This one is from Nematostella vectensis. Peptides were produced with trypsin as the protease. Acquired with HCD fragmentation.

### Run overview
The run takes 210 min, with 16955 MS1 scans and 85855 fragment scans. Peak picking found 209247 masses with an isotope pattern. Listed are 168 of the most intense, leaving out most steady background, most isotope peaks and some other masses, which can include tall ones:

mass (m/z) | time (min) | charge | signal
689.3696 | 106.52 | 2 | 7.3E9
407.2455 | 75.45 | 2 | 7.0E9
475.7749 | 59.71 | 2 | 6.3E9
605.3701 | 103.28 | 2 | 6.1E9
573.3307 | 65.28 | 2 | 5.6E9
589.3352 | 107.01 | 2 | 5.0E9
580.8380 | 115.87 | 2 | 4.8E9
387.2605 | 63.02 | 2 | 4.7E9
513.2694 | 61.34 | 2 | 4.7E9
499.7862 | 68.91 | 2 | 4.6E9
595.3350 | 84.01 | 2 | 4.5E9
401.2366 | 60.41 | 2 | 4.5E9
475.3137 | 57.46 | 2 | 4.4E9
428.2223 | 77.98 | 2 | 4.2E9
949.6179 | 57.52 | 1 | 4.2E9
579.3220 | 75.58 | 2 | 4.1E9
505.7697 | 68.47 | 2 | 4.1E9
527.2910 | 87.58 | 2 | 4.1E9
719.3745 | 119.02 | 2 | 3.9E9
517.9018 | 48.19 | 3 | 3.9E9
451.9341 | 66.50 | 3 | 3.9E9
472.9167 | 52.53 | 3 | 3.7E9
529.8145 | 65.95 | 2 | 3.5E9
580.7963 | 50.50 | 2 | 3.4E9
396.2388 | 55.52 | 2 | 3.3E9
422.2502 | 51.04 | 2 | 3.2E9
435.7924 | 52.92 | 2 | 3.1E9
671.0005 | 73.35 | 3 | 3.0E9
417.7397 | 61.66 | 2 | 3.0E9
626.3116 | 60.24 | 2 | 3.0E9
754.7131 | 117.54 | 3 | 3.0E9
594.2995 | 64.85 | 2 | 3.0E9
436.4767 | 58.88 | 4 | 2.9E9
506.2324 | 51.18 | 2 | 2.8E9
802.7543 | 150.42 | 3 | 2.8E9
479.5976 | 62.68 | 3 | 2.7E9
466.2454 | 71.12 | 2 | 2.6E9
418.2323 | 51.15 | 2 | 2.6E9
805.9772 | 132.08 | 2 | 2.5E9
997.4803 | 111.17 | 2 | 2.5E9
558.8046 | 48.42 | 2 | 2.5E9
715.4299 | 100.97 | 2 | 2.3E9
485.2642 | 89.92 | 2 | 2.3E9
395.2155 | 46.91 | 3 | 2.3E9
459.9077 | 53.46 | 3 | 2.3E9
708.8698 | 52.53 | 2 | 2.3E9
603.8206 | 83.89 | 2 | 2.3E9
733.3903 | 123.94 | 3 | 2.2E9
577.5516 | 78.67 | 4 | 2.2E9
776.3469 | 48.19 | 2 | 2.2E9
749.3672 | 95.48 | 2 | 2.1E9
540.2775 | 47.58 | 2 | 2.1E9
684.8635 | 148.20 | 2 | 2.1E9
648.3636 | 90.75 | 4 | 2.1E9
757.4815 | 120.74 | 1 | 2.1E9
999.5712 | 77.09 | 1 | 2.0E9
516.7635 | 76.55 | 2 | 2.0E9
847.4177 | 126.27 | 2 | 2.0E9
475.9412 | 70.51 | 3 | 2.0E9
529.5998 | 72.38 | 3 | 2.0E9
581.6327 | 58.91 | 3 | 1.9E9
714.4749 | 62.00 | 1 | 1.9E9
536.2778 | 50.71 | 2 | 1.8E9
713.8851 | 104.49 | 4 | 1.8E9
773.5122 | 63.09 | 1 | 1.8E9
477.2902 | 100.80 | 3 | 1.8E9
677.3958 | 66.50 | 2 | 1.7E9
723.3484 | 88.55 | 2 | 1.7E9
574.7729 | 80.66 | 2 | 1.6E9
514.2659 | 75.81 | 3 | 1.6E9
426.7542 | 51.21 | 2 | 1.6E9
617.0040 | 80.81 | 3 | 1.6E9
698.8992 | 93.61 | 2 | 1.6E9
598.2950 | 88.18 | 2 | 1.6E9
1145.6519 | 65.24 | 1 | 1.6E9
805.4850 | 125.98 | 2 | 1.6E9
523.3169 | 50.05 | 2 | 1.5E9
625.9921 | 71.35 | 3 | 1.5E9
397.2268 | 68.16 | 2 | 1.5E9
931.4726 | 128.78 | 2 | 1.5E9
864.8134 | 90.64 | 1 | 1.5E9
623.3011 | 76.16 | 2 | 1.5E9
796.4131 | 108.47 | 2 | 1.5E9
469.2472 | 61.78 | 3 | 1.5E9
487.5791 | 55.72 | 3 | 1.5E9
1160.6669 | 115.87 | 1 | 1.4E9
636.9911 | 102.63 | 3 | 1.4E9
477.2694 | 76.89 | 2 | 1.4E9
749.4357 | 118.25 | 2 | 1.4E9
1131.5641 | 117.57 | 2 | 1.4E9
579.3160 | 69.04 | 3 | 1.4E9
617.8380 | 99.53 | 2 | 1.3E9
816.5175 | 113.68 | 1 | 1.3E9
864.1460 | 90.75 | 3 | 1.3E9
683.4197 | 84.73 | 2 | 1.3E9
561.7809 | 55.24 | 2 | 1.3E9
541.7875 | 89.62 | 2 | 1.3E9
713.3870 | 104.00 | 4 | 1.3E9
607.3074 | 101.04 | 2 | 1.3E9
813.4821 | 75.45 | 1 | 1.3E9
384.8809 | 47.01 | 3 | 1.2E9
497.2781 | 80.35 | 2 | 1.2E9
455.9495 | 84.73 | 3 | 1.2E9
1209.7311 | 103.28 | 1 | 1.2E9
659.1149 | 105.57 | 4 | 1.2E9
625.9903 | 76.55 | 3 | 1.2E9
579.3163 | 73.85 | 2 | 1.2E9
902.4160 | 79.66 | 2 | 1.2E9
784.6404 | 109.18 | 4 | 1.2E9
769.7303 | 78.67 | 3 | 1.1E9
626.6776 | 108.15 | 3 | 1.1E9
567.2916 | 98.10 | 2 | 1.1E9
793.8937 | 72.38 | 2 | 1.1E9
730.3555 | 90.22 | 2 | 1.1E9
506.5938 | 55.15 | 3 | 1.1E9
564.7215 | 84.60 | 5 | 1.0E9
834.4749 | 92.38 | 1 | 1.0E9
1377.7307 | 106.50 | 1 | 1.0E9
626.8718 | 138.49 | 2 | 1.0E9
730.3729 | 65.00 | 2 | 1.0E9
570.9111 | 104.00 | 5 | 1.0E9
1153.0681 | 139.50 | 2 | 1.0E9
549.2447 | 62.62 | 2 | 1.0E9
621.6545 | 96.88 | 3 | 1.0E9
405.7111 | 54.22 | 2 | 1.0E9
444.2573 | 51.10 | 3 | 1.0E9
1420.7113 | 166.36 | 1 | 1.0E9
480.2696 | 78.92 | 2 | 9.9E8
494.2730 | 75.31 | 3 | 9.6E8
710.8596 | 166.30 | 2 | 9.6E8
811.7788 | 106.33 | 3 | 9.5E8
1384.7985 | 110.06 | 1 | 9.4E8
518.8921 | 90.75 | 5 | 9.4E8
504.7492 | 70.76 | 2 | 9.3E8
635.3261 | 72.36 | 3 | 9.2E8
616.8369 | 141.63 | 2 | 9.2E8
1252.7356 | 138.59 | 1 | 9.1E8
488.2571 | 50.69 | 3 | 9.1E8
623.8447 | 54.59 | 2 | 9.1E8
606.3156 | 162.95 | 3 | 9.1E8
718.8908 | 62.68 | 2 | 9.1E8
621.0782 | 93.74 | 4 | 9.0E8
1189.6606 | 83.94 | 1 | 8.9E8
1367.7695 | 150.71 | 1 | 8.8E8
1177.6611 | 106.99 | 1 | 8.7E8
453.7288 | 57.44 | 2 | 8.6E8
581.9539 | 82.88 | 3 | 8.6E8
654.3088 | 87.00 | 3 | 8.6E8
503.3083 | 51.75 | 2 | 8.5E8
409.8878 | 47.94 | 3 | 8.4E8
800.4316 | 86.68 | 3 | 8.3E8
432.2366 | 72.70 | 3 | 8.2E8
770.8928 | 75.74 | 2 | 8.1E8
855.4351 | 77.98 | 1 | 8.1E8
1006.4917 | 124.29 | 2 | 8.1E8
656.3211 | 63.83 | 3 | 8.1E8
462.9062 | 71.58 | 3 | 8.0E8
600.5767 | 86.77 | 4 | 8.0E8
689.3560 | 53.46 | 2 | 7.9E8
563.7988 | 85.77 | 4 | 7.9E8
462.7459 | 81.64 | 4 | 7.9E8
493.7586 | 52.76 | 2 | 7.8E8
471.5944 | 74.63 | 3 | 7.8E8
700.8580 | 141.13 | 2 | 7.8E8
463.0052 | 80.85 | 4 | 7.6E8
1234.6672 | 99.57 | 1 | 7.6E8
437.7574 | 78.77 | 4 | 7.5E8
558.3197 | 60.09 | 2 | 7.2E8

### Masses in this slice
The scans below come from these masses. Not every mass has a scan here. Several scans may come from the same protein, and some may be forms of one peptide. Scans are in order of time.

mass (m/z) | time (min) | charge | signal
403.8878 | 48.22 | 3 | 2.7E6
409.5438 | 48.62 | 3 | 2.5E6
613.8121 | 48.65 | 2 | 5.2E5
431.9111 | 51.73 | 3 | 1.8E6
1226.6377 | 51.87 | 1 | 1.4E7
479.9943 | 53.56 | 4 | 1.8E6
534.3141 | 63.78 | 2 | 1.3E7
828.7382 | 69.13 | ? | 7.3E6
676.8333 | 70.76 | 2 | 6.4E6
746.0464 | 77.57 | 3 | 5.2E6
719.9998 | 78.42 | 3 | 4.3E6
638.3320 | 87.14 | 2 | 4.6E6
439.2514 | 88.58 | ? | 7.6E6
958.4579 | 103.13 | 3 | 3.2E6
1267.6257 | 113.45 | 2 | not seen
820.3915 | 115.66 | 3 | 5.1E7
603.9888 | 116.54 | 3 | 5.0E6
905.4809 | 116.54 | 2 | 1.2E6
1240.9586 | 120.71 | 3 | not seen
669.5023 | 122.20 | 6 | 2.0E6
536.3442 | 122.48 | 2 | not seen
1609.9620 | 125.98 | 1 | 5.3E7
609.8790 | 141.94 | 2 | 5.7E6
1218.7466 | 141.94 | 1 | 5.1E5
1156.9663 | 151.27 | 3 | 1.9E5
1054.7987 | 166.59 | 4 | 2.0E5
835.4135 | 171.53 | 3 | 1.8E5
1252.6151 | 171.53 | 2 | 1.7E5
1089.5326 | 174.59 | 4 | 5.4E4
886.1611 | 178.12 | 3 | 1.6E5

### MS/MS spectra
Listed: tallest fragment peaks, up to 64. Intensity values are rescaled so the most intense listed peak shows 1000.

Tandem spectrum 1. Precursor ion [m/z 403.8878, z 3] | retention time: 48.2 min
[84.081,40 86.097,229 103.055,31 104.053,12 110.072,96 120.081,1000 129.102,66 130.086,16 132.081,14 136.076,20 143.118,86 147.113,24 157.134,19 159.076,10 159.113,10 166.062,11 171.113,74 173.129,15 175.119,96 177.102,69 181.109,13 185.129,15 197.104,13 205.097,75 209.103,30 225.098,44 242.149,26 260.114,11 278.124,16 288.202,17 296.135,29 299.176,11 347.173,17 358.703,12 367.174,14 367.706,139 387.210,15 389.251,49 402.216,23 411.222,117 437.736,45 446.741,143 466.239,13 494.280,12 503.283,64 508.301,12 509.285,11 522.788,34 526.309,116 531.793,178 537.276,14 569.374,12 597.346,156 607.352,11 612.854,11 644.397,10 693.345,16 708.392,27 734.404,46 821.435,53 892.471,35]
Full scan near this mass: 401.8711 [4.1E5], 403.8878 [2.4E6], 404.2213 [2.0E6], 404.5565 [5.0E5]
Proposed sequence: FGLASHAHTIR (0.99)
From: ATP-binding cassette sub-family F member 1 (NEMVEDRAFT_v1g172449, A7SNE4)
Fragment annotation: 86.097 immonium L/I, 110.072 immonium H, 120.081 immonium F, 143.118 internal GL-CO, 157.134 internal LA-CO, 159.076 internal AS, 171.113 internal GL, 175.119 y1, 177.102 a2, 181.109 internal HA-CO, 185.129 internal LA, 197.104 internal SH-CO, 205.097 b2, 209.103 internal HA, 225.098 internal SH, 242.149 internal GLA, 278.124 internal ASH-H2O, 288.202 y2, 296.135 internal ASH, 299.176 y5++, 358.703 y6-H2O++, 367.174 internal ASHA, 367.706 y6++, 389.251 y3, 402.216 y7-H2O++, 411.222 y7++, 437.736 y8-H2O++, 446.741 y8++, 494.280 y9-H2O++, 503.283 y9++, 508.301 y4-H2O, 509.285 y4-NH3, 522.788 y10-H2O++, 526.309 y4, 531.793 y10++, 597.346 y5, 734.404 y6, 821.435 y7, 892.471 y8

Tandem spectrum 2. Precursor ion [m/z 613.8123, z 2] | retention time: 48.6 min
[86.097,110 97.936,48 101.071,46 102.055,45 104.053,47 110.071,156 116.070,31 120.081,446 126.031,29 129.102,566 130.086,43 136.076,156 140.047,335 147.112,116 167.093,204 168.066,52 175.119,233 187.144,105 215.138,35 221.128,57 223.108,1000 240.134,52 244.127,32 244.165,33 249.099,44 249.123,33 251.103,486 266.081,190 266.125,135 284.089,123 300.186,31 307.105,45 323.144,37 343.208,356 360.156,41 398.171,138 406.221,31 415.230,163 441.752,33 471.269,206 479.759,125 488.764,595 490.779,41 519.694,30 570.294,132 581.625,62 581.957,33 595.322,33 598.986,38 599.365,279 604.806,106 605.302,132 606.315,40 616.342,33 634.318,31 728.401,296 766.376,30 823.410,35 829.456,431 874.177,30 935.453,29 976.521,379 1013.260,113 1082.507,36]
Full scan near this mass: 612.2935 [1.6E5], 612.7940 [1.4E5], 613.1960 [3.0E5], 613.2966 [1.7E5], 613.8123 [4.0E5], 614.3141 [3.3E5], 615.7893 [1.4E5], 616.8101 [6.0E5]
Proposed sequence: SYFTEKQPAR (0.99)
From: 2-iminobutanoate/2-iminopropanoate deaminase (NEMVEDRAFT_v1g242360, A7S2C7)
Fragment annotation: 101.071 immonium Q, 102.055 immonium E, 120.081 immonium F, 136.076 immonium Y, 175.119 y1, 221.128 internal FT-CO, 223.108 a2, 249.123 internal FT, 251.103 b2, 300.186 y5++, 343.208 y3, 398.171 b3, 406.221 y7-H2O++, 415.230 y7++, 471.269 y4, 479.759 y8-H2O++, 488.764 y8++, 570.294 y9++, 599.365 y5, 604.806 p-H2O++, 605.302 p-NH3++, 728.401 y6, 829.456 y7, 976.521 y8

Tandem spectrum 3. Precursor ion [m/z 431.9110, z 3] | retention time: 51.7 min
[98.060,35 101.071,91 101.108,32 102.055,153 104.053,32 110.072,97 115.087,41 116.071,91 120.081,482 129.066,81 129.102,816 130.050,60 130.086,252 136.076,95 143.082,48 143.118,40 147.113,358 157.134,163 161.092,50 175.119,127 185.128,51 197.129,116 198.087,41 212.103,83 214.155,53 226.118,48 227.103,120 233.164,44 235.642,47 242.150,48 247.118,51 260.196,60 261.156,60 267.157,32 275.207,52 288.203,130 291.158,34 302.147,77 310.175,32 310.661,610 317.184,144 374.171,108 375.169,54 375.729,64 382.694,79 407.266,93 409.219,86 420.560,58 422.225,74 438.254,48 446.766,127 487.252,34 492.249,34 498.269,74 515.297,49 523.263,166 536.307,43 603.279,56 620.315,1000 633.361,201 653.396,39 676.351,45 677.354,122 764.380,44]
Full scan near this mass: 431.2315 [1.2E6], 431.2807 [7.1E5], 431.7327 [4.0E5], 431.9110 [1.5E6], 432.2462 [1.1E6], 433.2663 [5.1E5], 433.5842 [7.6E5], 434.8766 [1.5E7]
Proposed sequence: KKFEQPEFLK (0.99)
From: Tyrosine--tRNA ligase (NEMVEDRAFT_v1g217910, A7SV20)
Fragment annotation: 101.071 immonium Q, 101.108 a1, 102.055 immonium E, 120.081 immonium F, 129.102 b2++, 130.086 y1-NH3, 147.113 y1, 260.196 y2, 267.157 b4++, 317.184 y5++, 374.171 internal PEF, 407.266 y3, 487.252 internal PEFL, 515.297 b4-H2O, 536.307 y4, 633.361 y5

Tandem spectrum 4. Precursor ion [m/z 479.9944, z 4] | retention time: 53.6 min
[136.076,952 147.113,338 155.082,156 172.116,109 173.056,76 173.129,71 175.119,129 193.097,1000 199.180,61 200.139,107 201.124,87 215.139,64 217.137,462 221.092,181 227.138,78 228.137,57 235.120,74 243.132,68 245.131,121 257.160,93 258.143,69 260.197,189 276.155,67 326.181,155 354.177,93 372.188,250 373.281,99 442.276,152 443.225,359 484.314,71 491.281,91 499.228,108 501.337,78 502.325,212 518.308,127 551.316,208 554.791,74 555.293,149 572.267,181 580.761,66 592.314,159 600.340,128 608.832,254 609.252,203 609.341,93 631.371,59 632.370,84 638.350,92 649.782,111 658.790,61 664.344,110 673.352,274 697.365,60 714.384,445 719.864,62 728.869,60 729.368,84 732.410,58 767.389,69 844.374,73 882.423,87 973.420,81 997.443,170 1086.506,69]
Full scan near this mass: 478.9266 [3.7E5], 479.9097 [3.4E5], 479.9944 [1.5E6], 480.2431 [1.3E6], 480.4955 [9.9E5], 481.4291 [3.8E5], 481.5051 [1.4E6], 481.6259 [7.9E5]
Proposed sequence: KGADAEEDDRQTVELLK (0.99)
From: ATP-binding cassette sub-family F member 1 (NEMVEDRAFT_v1g172449, A7SNE4)
Fragment annotation: 147.113 y1, 257.160 b3, 260.197 y2, 354.177 b4-H2O, 372.188 b4, 373.281 y3, 443.225 b5, 484.314 y4-H2O, 502.325 y4, 551.316 y9++, 572.267 b6, 608.832 y10++, 649.782 b12-H2O++, 658.790 b12++, 664.344 y11-H2O++, 673.352 y11++, 728.869 y12-H2O++, 729.368 y12-H2O++ M+1

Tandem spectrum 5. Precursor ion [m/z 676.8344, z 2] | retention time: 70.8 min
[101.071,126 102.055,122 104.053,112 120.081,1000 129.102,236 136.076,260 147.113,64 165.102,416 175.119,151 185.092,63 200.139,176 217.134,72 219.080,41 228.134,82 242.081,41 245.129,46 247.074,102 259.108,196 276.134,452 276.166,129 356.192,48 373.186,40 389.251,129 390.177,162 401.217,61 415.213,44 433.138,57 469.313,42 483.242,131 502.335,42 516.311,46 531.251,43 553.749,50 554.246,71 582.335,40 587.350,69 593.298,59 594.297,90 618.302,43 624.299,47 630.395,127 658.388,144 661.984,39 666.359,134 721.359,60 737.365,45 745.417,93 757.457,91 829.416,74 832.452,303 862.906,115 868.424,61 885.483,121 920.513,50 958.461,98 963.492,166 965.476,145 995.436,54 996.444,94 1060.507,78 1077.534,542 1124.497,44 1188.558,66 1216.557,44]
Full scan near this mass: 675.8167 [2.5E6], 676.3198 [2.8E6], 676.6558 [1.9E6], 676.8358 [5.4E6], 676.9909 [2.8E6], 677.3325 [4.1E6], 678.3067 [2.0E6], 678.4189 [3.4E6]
Proposed sequence: FQNMSDQIITR (0.99)
From: Heat shock factor-binding protein 1 (NEMVEDRAFT_v1g237320, A7SJY7)
Fragment annotation: 101.071 immonium Q, 104.053 immonium M, 120.081 immonium F, 175.119 y1, 219.080 internal MS, 259.108 b2-NH3, 276.134 b2, 276.166 y2, 389.251 y3, 390.177 b3, 502.335 y4, 594.297 y10-H2O++, 630.395 y5, 745.417 y6, 832.452 y7, 963.492 y8, 1060.507 y9-NH3, 1077.534 y9, 1188.558 y10-NH3

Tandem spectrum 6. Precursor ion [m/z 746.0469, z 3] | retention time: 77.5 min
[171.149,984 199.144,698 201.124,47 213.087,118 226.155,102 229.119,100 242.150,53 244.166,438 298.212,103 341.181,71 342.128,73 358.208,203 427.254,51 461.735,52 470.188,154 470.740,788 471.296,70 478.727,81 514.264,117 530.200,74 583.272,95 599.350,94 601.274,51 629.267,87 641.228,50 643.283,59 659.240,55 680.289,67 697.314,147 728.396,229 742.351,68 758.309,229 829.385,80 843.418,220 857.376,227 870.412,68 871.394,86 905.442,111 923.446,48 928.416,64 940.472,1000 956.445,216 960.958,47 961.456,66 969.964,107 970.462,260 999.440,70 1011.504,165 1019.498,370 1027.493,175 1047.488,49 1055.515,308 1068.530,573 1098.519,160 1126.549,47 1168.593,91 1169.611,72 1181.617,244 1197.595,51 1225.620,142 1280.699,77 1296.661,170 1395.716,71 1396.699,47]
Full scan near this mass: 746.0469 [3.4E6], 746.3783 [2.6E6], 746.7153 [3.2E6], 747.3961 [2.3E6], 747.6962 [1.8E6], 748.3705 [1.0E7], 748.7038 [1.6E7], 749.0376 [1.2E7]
Proposed sequence: VVVEGYGHDVIGAPDEQLNPK (0.99)
From: Tyrosine--tRNA ligase (NEMVEDRAFT_v1g217910, A7SV20)
Fragment annotation: 171.149 a2, 199.144 b2, 201.124 internal VE-CO, 213.087 internal PD, 226.155 y2-H2O, 229.119 internal VE, 242.150 internal QL, 244.166 y2, 298.212 b3, 341.181 y3-NH3, 342.128 internal PDE, 358.208 y3, 427.254 b4, 461.735 y8-H2O++, 470.188 internal PDEQ, 470.740 y8++, 471.296 y4, 478.727 b9++, 583.272 internal PDEQL, 599.350 y5, 697.314 internal PDEQLN, 728.396 y6, 843.418 y7, 905.442 y17++, 923.446 y8-NH3, 940.472 y8, 956.445 b9, 960.958 y18-H2O++, 961.456 y18-NH3++, 969.964 y18++, 1011.504 y9, 1019.498 y19++, 1055.515 b10, 1068.530 y10, 1168.593 b11, 1181.617 y11, 1225.620 b12, 1296.661 b13, 1395.716 y13

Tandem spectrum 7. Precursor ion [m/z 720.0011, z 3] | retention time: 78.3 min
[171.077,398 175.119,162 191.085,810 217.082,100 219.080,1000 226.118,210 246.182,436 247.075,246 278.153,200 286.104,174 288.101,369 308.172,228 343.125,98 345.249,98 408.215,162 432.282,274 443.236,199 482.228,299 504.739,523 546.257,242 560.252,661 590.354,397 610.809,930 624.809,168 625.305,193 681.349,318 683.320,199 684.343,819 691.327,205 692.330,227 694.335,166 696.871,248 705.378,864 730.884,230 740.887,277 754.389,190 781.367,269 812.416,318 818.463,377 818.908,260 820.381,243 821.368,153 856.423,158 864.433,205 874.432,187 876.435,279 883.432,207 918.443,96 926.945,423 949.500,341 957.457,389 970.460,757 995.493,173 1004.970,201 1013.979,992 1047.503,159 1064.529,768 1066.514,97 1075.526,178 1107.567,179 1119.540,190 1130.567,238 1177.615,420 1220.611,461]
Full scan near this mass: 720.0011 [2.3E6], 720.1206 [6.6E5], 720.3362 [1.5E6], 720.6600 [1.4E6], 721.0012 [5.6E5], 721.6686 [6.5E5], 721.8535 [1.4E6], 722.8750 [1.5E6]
Proposed sequence: MSSSEEDSKIDMLDSASVVK (0.99)
From: Tyrosine--tRNA ligase (NEMVEDRAFT_v1g217910, A7SV20)
Fragment annotation: 191.085 a2, 217.082 internal SE, 219.080 b2, 246.182 y2, 247.075 internal DM, 288.101 b3-H2O, 345.249 y3, 432.282 y4, 590.354 y6, 696.871 y13++, 705.378 y7, 754.389 y14++, 818.463 y8, 818.908 y15++, 874.432 y16-H2O++, 883.432 y16++, 926.945 y17++, 949.500 y9, 970.460 y18++, 1004.970 y19-H2O++, 1013.979 y19++, 1047.503 y10-NH3, 1064.529 y10, 1177.615 y11

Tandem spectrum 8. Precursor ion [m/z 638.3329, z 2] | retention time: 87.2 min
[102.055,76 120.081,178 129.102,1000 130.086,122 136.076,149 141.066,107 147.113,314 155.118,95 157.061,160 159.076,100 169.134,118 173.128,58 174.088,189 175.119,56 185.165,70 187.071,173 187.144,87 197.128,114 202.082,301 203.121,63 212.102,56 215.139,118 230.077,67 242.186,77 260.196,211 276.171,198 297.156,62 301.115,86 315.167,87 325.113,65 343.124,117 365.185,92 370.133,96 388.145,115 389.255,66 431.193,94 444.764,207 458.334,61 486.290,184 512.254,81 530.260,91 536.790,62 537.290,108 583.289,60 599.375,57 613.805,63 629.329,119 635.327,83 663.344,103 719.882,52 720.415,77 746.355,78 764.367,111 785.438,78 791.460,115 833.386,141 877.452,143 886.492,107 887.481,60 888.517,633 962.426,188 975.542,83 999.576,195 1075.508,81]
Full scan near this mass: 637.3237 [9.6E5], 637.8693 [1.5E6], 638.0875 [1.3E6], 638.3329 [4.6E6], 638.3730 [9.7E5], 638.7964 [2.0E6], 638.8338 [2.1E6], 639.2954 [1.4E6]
Proposed sequence: ADNSPAFDVVLK (0.99)
From: ATP-binding cassette sub-family F member 1 (NEMVEDRAFT_v1g172449, A7SNE4)
Fragment annotation: 120.081 immonium F, 129.102 y1-H2O, 130.086 y1-NH3, 147.113 y1, 159.076 a2, 187.071 b2, 242.186 y2-H2O, 260.196 y2, 301.115 b3, 370.133 b4-H2O, 388.145 b4, 431.193 internal PAFD, 444.764 y8++, 458.334 y4, 530.260 internal PAFDV, 536.790 y10-NH3++, 629.329 p-H2O++, 791.460 y7, 888.517 y8, 975.542 y9

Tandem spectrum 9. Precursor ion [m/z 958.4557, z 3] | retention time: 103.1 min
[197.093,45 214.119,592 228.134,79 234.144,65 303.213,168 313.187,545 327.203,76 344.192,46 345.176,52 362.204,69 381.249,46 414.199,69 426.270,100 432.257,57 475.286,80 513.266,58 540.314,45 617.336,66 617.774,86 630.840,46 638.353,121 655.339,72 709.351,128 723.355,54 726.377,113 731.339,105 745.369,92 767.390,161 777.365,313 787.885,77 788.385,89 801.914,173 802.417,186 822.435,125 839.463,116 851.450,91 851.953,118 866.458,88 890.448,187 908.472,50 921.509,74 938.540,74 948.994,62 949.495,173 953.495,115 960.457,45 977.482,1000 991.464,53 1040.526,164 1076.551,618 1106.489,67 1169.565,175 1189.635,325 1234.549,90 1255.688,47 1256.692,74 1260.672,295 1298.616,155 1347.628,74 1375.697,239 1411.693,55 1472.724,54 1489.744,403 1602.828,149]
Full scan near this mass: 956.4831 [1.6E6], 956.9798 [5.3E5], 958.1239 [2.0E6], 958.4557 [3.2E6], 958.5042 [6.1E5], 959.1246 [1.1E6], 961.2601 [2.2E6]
Proposed sequence: LGFYSQHSADQLNLEESSVEYLQSK via the M+1 peak (0.85) or something unlisted (0.15)
From: ATP-binding cassette sub-family F member 1 (NEMVEDRAFT_v1g172449, A7SNE4)
Fragment annotation: 234.144 y2, 344.192 y3-H2O, 345.176 y3-NH3, 362.204 y3, 475.286 y4, 617.774 b11++, 638.353 y5, 731.339 b13++, 767.390 y6, 787.885 b14++, 788.385 b14++ M+1, 866.458 y7, 953.495 y8, 991.464 b9, 1040.526 y9, 1106.489 b10, 1169.565 y10, 1234.549 b11, 1298.616 y11, 1347.628 b12, 1411.693 y12

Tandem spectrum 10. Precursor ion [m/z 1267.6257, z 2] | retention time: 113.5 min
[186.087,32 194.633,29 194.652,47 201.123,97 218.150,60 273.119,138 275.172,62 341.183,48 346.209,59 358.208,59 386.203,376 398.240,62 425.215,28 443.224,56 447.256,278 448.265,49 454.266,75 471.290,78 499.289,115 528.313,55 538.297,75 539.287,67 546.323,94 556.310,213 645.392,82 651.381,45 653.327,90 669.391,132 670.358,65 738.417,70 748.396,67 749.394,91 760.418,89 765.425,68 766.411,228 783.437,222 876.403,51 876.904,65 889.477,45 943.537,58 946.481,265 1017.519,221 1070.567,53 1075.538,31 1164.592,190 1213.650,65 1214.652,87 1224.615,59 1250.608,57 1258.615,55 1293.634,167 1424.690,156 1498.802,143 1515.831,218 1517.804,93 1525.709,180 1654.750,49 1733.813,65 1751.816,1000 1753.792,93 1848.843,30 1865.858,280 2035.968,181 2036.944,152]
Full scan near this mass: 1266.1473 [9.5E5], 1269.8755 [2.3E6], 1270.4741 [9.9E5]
Proposed sequence: ISGQIGLNPETMEFAGEDVVTQAK (0.99)
From: 2-iminobutanoate/2-iminopropanoate deaminase (NEMVEDRAFT_v1g242360, A7S2C7)
Fragment annotation: 186.087 internal GQ, 201.123 b2, 218.150 y2, 273.119 internal SGQ, 346.209 y3, 358.208 a4, 386.203 b4, 398.240 internal IGLN, 447.256 y4, 471.290 a5, 499.289 b5, 528.313 y5-H2O, 538.297 b6-H2O, 539.287 b6-NH3, 546.323 y5, 556.310 b6, 645.392 y6, 651.381 b7-H2O, 669.391 b7, 760.418 y7, 765.425 b8-H2O, 766.411 b8-NH3, 783.437 b8, 876.403 y16++, 876.904 y16++ M+1, 946.481 y9, 1017.519 y10, 1164.592 y11, 1258.615 p-H2O++, 1293.634 y12, 1424.690 y13, 1525.709 y14, 1654.750 y15, 1733.813 y16-H2O, 1751.816 y16, 1848.843 y17-NH3, 1865.858 y17, 2035.968 y19

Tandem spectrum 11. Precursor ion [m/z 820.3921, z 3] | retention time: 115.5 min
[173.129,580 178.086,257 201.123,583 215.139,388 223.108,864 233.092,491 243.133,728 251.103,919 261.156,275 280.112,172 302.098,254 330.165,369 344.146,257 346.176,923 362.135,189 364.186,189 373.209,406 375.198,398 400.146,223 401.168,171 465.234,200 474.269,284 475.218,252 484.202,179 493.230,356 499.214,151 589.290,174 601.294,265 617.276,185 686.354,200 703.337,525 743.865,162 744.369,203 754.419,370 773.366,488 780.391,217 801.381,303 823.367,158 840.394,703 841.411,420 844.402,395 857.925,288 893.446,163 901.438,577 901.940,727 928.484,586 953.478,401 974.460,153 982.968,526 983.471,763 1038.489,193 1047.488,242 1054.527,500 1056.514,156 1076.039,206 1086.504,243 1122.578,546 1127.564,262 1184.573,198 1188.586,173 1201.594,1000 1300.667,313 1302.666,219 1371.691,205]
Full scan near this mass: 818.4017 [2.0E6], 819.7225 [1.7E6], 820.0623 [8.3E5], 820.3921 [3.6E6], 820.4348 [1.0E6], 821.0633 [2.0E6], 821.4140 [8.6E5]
Proposed sequence: IDDLEKNIGELMN(+0.98)QAGVDEPEK via the M+1 peak (0.35) or IDDLEKNIGELMNQAGVDEPEK via the M+2 peak (0.25) or IDDLEKN(+0.98)IGELMNQAGVDEPEK via the M+1 peak (0.05) or IDDLEKNIGELMNQ(+0.98)AGVDEPEK via the M+1 peak (0.05) or something unlisted (0.30)
From: Heat shock factor-binding protein 1 (NEMVEDRAFT_v1g237320, A7SJY7), if the peptide is right
Fragment annotation (first sequence): 201.123 a2, 344.146 b3, 373.209 y3, 617.276 y5, 686.354 b12++, 743.865 b13++, 744.369 b13++ M+1, 773.366 y7, 844.402 y8, 1127.564 b10, 1371.691 b12

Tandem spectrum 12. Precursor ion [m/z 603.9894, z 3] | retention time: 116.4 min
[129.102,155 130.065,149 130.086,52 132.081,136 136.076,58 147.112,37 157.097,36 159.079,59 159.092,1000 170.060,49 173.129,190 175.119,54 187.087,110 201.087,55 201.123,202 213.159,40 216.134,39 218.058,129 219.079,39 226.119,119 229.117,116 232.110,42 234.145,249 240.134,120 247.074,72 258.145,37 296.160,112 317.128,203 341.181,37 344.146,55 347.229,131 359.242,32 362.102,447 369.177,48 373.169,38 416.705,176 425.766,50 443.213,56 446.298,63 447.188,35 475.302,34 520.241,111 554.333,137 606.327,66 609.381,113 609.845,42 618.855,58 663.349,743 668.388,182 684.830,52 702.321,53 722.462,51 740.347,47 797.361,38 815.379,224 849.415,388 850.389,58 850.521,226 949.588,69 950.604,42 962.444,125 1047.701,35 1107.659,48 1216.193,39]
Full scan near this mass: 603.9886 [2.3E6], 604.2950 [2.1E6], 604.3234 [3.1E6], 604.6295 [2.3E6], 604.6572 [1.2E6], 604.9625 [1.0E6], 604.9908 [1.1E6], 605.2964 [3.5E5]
Proposed sequence: MDDIVEGTVGALHILAR (0.99)
From: Armadillo segment polarity protein (NEMVEDRAFT_v1g121800, A7SKL9)
Fragment annotation: 175.119 y1, 219.079 a2, 240.134 internal GTV-H2O, 247.074 b2, 258.145 internal GTV, 344.146 internal DDI, 359.242 y3, 362.102 b3, 425.766 y8++, 443.213 internal DDIV, 475.302 y9++, 554.333 y11++, 609.381 y5, 609.845 y12-H2O++, 618.855 y12++, 668.388 y13++, 722.462 y6, 850.521 y8, 949.588 y9, 1107.659 y11

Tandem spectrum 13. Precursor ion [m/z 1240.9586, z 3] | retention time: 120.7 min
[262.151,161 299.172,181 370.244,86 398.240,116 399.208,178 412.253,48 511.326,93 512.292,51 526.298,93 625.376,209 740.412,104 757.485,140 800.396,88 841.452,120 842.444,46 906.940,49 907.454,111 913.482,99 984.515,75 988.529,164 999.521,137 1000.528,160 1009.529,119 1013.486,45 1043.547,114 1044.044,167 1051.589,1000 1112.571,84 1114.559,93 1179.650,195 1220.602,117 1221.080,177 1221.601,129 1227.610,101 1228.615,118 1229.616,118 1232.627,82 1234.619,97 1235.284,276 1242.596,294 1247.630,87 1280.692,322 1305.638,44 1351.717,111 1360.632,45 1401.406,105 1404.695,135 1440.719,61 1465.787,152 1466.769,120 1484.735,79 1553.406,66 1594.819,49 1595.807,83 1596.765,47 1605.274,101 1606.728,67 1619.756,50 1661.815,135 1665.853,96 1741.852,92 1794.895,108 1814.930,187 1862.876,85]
Proposed sequence: VAAGVLC(+57.02)ELAQDKEGAEAIEAENATQPLTDLLHSR via the M+1 peak (0.99)
From: Armadillo segment polarity protein (NEMVEDRAFT_v1g121800, A7SKL9)
Fragment annotation: 262.151 y2, 299.172 b4, 370.244 a5, 398.240 b5, 399.208 y3, 511.326 b6, 512.292 y4, 526.298 y9++, 625.376 y5, 740.412 y6, 800.396 b8, 841.452 y7, 906.940 b18++, 913.482 b9, 984.515 b10, 1051.589 y9, 1112.571 b11, 1179.650 y10, 1220.602 b24++, 1227.610 b12, 1228.615 b12 M+1, 1229.616 b12 M+2, 1234.619 p-H2O+++, 1280.692 y11, 1351.717 y12, 1465.787 y13, 1484.735 b14, 1594.819 y14, 1595.807 b31-H2O++, 1596.765 y29-NH3++, 1605.274 y29++, 1661.815 y30++, 1665.853 y15, 1741.852 b17, 1794.895 y16

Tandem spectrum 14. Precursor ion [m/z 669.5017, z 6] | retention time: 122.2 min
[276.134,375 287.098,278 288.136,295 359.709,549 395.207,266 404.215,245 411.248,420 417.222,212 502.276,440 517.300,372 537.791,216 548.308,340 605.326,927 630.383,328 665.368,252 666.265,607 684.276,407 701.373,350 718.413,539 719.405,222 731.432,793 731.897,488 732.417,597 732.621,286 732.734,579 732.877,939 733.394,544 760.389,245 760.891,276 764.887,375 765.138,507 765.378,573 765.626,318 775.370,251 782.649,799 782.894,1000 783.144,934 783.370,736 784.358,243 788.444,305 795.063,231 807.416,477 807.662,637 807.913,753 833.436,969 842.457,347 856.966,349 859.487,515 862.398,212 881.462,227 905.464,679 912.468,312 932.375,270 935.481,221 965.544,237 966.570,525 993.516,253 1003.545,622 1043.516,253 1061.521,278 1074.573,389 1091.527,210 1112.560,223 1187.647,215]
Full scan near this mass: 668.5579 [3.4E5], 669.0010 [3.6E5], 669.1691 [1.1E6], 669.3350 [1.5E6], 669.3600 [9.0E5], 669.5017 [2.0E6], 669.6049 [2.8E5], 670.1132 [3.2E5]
Proposed sequence: FAGFC(+57.02)TVVAEGAC(+57.02)EAKDPLC(+57.02)IHIFQLAGIDLGHHVR via the M+3 peak (0.90)
From: N-acetyl-D-glucosamine kinase (NEMVEDRAFT_v1g204972, A7S0N7)
Fragment annotation: 276.134 b3, 359.709 y6++, 411.248 y3, 417.222 y7++, 502.276 y9++, 537.791 y10++, 548.308 y4, 605.326 y5, 666.265 b6-H2O, 684.276 b6, 701.373 y6-NH3, 718.413 y6, 731.897 y13++, 732.734 y19+++, 788.444 y14++, 833.436 y7, 856.966 y15++, 993.516 y17++, 1003.545 y9, 1074.573 y10, 1187.647 y11

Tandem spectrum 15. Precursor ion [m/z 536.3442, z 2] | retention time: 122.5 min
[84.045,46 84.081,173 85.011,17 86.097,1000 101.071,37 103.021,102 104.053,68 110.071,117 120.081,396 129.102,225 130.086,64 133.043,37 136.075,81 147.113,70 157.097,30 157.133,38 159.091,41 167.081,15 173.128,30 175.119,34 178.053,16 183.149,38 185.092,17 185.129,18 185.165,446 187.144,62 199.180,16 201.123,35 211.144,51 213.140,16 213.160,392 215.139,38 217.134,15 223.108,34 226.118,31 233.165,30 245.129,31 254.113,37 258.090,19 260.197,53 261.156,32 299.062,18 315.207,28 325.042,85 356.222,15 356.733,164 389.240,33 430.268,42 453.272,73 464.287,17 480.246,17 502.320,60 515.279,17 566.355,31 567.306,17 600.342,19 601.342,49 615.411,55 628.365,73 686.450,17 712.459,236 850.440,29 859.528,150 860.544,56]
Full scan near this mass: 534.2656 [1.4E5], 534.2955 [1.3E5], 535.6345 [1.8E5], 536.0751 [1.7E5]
Proposed sequence: VLFPILELK (0.99)
From: Tyrosine--tRNA ligase (NEMVEDRAFT_v1g217910, A7SV20)
Fragment annotation: 84.045 immonium E-H2O, 84.081 immonium K-NH3, 86.097 immonium L/I, 120.081 immonium F, 129.102 y1-H2O, 130.086 y1-NH3, 147.113 y1, 183.149 internal PI-CO, 185.165 a2, 211.144 internal PI, 213.160 b2, 217.134 internal FP-CO, 245.129 internal FP, 260.197 y2, 356.733 y6++, 389.240 y3, 430.268 y7++, 453.272 internal PILE, 502.320 y4, 566.355 internal PILEL, 615.411 y5, 712.459 y6, 859.528 y7

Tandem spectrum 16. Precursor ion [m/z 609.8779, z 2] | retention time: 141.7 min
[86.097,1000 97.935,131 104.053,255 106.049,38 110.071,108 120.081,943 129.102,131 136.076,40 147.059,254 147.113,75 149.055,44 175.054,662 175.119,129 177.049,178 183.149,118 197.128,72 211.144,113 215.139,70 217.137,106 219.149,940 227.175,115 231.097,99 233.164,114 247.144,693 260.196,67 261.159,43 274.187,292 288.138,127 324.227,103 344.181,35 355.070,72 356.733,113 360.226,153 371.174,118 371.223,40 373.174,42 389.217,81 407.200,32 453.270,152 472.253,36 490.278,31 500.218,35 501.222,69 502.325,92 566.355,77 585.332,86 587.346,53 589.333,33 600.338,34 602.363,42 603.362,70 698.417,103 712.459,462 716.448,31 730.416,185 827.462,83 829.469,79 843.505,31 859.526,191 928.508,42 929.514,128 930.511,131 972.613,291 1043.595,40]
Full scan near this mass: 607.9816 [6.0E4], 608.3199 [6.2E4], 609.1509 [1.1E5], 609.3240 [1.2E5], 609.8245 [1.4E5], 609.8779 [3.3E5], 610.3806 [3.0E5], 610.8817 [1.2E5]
Against scan 15, this peptide measures about 147.07 Da heavier. Shared peaks include that scan's y1, y2, y4, y6, y6++ and y7. Moved by the same mass: scan 15's b2 to 360.226 (b3 here).
Proposed sequence: FVLFPILELK (0.99)
From: Tyrosine--tRNA ligase (NEMVEDRAFT_v1g217910, A7SV20)
Fragment annotation: 86.097 immonium L/I, 120.081 immonium F, 129.102 y1-H2O, 147.113 y1, 183.149 internal PI-CO, 211.144 internal PI, 219.149 a2, 227.175 internal IL, 233.164 internal LF-CO, 247.144 b2, 260.196 y2, 261.159 internal LF, 324.227 internal PIL, 356.733 y6++, 360.226 b3, 453.270 internal PILE, 502.325 y4, 566.355 internal PILEL, 712.459 y6, 859.526 y7, 972.613 y8

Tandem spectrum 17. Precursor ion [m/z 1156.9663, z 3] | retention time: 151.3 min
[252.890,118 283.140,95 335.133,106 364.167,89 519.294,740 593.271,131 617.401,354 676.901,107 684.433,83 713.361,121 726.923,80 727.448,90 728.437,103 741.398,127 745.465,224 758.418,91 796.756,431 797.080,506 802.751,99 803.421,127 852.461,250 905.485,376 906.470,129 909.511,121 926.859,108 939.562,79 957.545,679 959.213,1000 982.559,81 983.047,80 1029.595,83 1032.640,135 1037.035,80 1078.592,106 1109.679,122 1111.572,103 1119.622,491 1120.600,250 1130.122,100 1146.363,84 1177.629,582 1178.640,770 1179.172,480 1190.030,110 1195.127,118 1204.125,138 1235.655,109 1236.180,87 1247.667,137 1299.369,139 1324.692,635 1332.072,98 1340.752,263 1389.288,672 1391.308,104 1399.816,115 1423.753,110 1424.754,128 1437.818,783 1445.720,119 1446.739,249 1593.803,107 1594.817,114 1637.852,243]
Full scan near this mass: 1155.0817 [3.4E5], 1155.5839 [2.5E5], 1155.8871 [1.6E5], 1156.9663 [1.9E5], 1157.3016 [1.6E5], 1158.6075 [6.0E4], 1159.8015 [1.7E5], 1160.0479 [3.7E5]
Proposed sequence: FSFPNPPPLNPPILGLKDVVFGYPDQPILFK via the M+2 peak (0.90)
From: ATP-binding cassette sub-family F member 1 (NEMVEDRAFT_v1g172449, A7SNE4)
Fragment annotation: 364.167 b3-H2O, 519.294 internal PPPLN, 593.271 b5, 617.401 y5, 728.437 y6-NH3, 745.465 y6, 957.545 y8, 1111.572 b10, 1120.600 y9, 1130.122 y20++, 1177.629 y10, 1178.640 y10 M+1, 1324.692 y11, 1340.752 y24++, 1389.288 y25++, 1423.753 y12, 1424.754 y12 M+1, 1437.818 y26++, 1637.852 y14

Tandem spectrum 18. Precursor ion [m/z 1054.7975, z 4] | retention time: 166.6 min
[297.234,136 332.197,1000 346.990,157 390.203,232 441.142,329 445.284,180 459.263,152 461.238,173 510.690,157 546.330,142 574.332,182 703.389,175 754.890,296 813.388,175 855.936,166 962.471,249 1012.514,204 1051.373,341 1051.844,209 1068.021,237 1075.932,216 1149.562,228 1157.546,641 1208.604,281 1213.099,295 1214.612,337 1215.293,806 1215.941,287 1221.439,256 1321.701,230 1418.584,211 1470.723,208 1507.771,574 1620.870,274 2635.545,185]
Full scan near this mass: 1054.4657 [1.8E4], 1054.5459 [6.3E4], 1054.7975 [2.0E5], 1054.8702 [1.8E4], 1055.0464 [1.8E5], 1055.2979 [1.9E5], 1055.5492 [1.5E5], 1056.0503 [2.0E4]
Proposed sequence: ALFLEPTFLMLDEPTNHLDLNAVIWLDNYLQNWKK via the M+1 peak (0.70) or ALFLEPTFLMLDEPTN(+0.98)HLDLNAVIWLDNYLQNWKK (0.10) or ALFLEPTFLMLDEPTNHLDLN(+0.98)AVIWLDNYLQNWKK (0.10)
From: ATP-binding cassette sub-family F member 1 (NEMVEDRAFT_v1g172449, A7SNE4)
Fragment annotation (first sequence): 332.197 b3, 390.203 internal FLE, 445.284 b4, 459.263 internal PTFL, 546.330 a5, 574.332 b5, 703.389 y5, 1208.604 y9, 1213.099 b21++, 1214.612 y30+++, 1321.701 y10, 1507.771 y11, 1620.870 y12

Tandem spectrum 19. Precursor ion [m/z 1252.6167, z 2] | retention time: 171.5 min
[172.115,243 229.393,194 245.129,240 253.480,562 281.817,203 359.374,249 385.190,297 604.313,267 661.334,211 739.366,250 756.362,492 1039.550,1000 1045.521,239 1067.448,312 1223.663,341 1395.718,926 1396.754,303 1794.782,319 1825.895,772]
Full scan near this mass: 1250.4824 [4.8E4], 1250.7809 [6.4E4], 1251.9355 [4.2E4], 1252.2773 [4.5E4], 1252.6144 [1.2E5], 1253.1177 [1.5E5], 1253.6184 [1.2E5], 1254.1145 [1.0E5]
Proposed sequence: MLGTLYGNC(+57.02)VGDAIGLLTEFMTK (0.90)
From: UBP-type domain-containing protein (NEMVEDRAFT_v1g239997, A7RQL5)
Fragment annotation: 245.129 b2, 385.190 b4-H2O, 661.334 b6-H2O, 756.362 y6, 1039.550 y9, 1223.663 y11, 1395.718 y13, 1825.895 y17

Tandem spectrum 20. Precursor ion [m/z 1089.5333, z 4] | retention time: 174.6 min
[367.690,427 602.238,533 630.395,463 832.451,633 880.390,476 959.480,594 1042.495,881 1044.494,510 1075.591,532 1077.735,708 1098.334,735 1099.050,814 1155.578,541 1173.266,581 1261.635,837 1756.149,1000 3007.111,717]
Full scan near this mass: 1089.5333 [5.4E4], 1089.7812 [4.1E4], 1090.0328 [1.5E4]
Proposed sequence: SGDVENPENLQDLTGFVQTLLTQMQDKFQNMSDQIITR via the M+1 peak (0.55) or something unlisted (0.45)
From: Heat shock factor-binding protein 1 (NEMVEDRAFT_v1g237320, A7SJY7), if the peptide is right
Fragment annotation: 602.238 b6, 630.395 y5, 832.451 y7, 1042.495 y17++, 1099.050 y18++, 1155.578 y19++, 1261.635 y21-NH3++

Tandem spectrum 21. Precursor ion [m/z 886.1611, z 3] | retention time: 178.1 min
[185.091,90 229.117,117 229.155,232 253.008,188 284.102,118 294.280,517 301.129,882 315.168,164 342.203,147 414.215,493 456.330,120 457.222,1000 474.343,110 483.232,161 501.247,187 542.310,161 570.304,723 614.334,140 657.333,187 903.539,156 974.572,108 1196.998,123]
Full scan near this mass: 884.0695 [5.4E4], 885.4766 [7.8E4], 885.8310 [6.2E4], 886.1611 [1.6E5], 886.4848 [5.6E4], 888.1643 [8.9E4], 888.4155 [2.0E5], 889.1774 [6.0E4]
Proposed sequence: unidentified

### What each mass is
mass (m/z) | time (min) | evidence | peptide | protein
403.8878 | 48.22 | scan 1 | FGLASHAHTIR | ATP-binding cassette sub-family F member 1 (A7SNE4)
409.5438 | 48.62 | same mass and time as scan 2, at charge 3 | SYFTEKQPAR | 2-iminobutanoate/2-iminopropanoate deaminase (A7S2C7)
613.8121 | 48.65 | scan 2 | SYFTEKQPAR | 2-iminobutanoate/2-iminopropanoate deaminase (A7S2C7)
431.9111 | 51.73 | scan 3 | KKFEQPEFLK | Tyrosine--tRNA ligase (A7SV20)
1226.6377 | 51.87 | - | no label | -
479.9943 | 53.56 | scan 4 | KGADAEEDDRQTVELLK | ATP-binding cassette sub-family F member 1 (A7SNE4)
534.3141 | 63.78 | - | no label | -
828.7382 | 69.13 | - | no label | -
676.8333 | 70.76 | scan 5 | FQNMSDQIITR | Heat shock factor-binding protein 1 (A7SJY7)
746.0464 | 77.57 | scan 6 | VVVEGYGHDVIGAPDEQLNPK | Tyrosine--tRNA ligase (A7SV20)
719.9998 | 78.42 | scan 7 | MSSSEEDSKIDMLDSASVVK | Tyrosine--tRNA ligase (A7SV20)
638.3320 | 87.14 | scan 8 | ADNSPAFDVVLK | ATP-binding cassette sub-family F member 1 (A7SNE4)
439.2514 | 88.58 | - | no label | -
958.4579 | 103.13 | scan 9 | LGFYSQHSADQLNLEESSVEYLQSK via the M+1 peak | ATP-binding cassette sub-family F member 1 (A7SNE4)
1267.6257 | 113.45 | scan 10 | ISGQIGLNPETMEFAGEDVVTQAK | 2-iminobutanoate/2-iminopropanoate deaminase (A7S2C7)
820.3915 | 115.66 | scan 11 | IDDLEKNIGELMN(+0.98)QAGVDEPEK via the M+1 peak (only a guess) | Heat shock factor-binding protein 1 (A7SJY7), if the peptide is right
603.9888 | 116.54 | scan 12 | MDDIVEGTVGALHILAR | Armadillo segment polarity protein (A7SKL9)
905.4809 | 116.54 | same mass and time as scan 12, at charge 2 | MDDIVEGTVGALHILAR | Armadillo segment polarity protein (A7SKL9)
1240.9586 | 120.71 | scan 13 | VAAGVLC(+57.02)ELAQDKEGAEAIEAENATQPLTDLLHSR via the M+1 peak | Armadillo segment polarity protein (A7SKL9)
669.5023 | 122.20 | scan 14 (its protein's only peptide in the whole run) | FAGFC(+57.02)TVVAEGAC(+57.02)EAKDPLC(+57.02)IHIFQLAGIDLGHHVR via the M+3 peak | N-acetyl-D-glucosamine kinase (A7S0N7) (rests on one peptide)
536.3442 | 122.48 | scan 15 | VLFPILELK | Tyrosine--tRNA ligase (A7SV20)
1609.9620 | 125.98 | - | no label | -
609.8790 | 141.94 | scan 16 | FVLFPILELK | Tyrosine--tRNA ligase (A7SV20)
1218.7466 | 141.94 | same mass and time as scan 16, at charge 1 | FVLFPILELK | Tyrosine--tRNA ligase (A7SV20)
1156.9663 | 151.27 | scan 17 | FSFPNPPPLNPPILGLKDVVFGYPDQPILFK via the M+2 peak | ATP-binding cassette sub-family F member 1 (A7SNE4)
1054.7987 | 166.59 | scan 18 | ALFLEPTFLMLDEPTNHLDLNAVIWLDNYLQNWKK via the M+1 peak (uncertain) | ATP-binding cassette sub-family F member 1 (A7SNE4)
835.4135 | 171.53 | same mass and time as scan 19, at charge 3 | MLGTLYGNC(+57.02)VGDAIGLLTEFMTK | UBP-type domain-containing protein (A7RQL5)
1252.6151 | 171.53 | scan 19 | MLGTLYGNC(+57.02)VGDAIGLLTEFMTK | UBP-type domain-containing protein (A7RQL5)
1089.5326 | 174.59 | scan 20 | SGDVENPENLQDLTGFVQTLLTQMQDKFQNMSDQIITR via the M+1 peak (uncertain) | Heat shock factor-binding protein 1 (A7SJY7), if the peptide is right
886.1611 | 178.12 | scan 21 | no label | -

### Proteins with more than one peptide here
- Scans 1, 4, 8, 9, 17 and 18: 6 peptides of ATP-binding cassette sub-family F member 1 (NEMVEDRAFT_v1g172449, A7SNE4). These scans cover residues 93-104, 187-221, 311-327, 336-366, 414-438 and 453-463 of its 569 residues.
- Scans 2 and 10: 2 peptides of 2-iminobutanoate/2-iminopropanoate deaminase (NEMVEDRAFT_v1g242360, A7S2C7). These scans cover residues 33-56 and 98-107 of its 135 residues.
- Scans 3, 6, 7, 15 and 16: 5 peptides of Tyrosine--tRNA ligase (NEMVEDRAFT_v1g217910, A7SV20). These scans cover residues 228-247, 271-280, 336-345 and 477-497 of its 540 residues.
- Scans 12 and 13: 2 peptides of Armadillo segment polarity protein (NEMVEDRAFT_v1g121800, A7SKL9). These scans cover residues 253-269 and 300-334 of its 442 residues.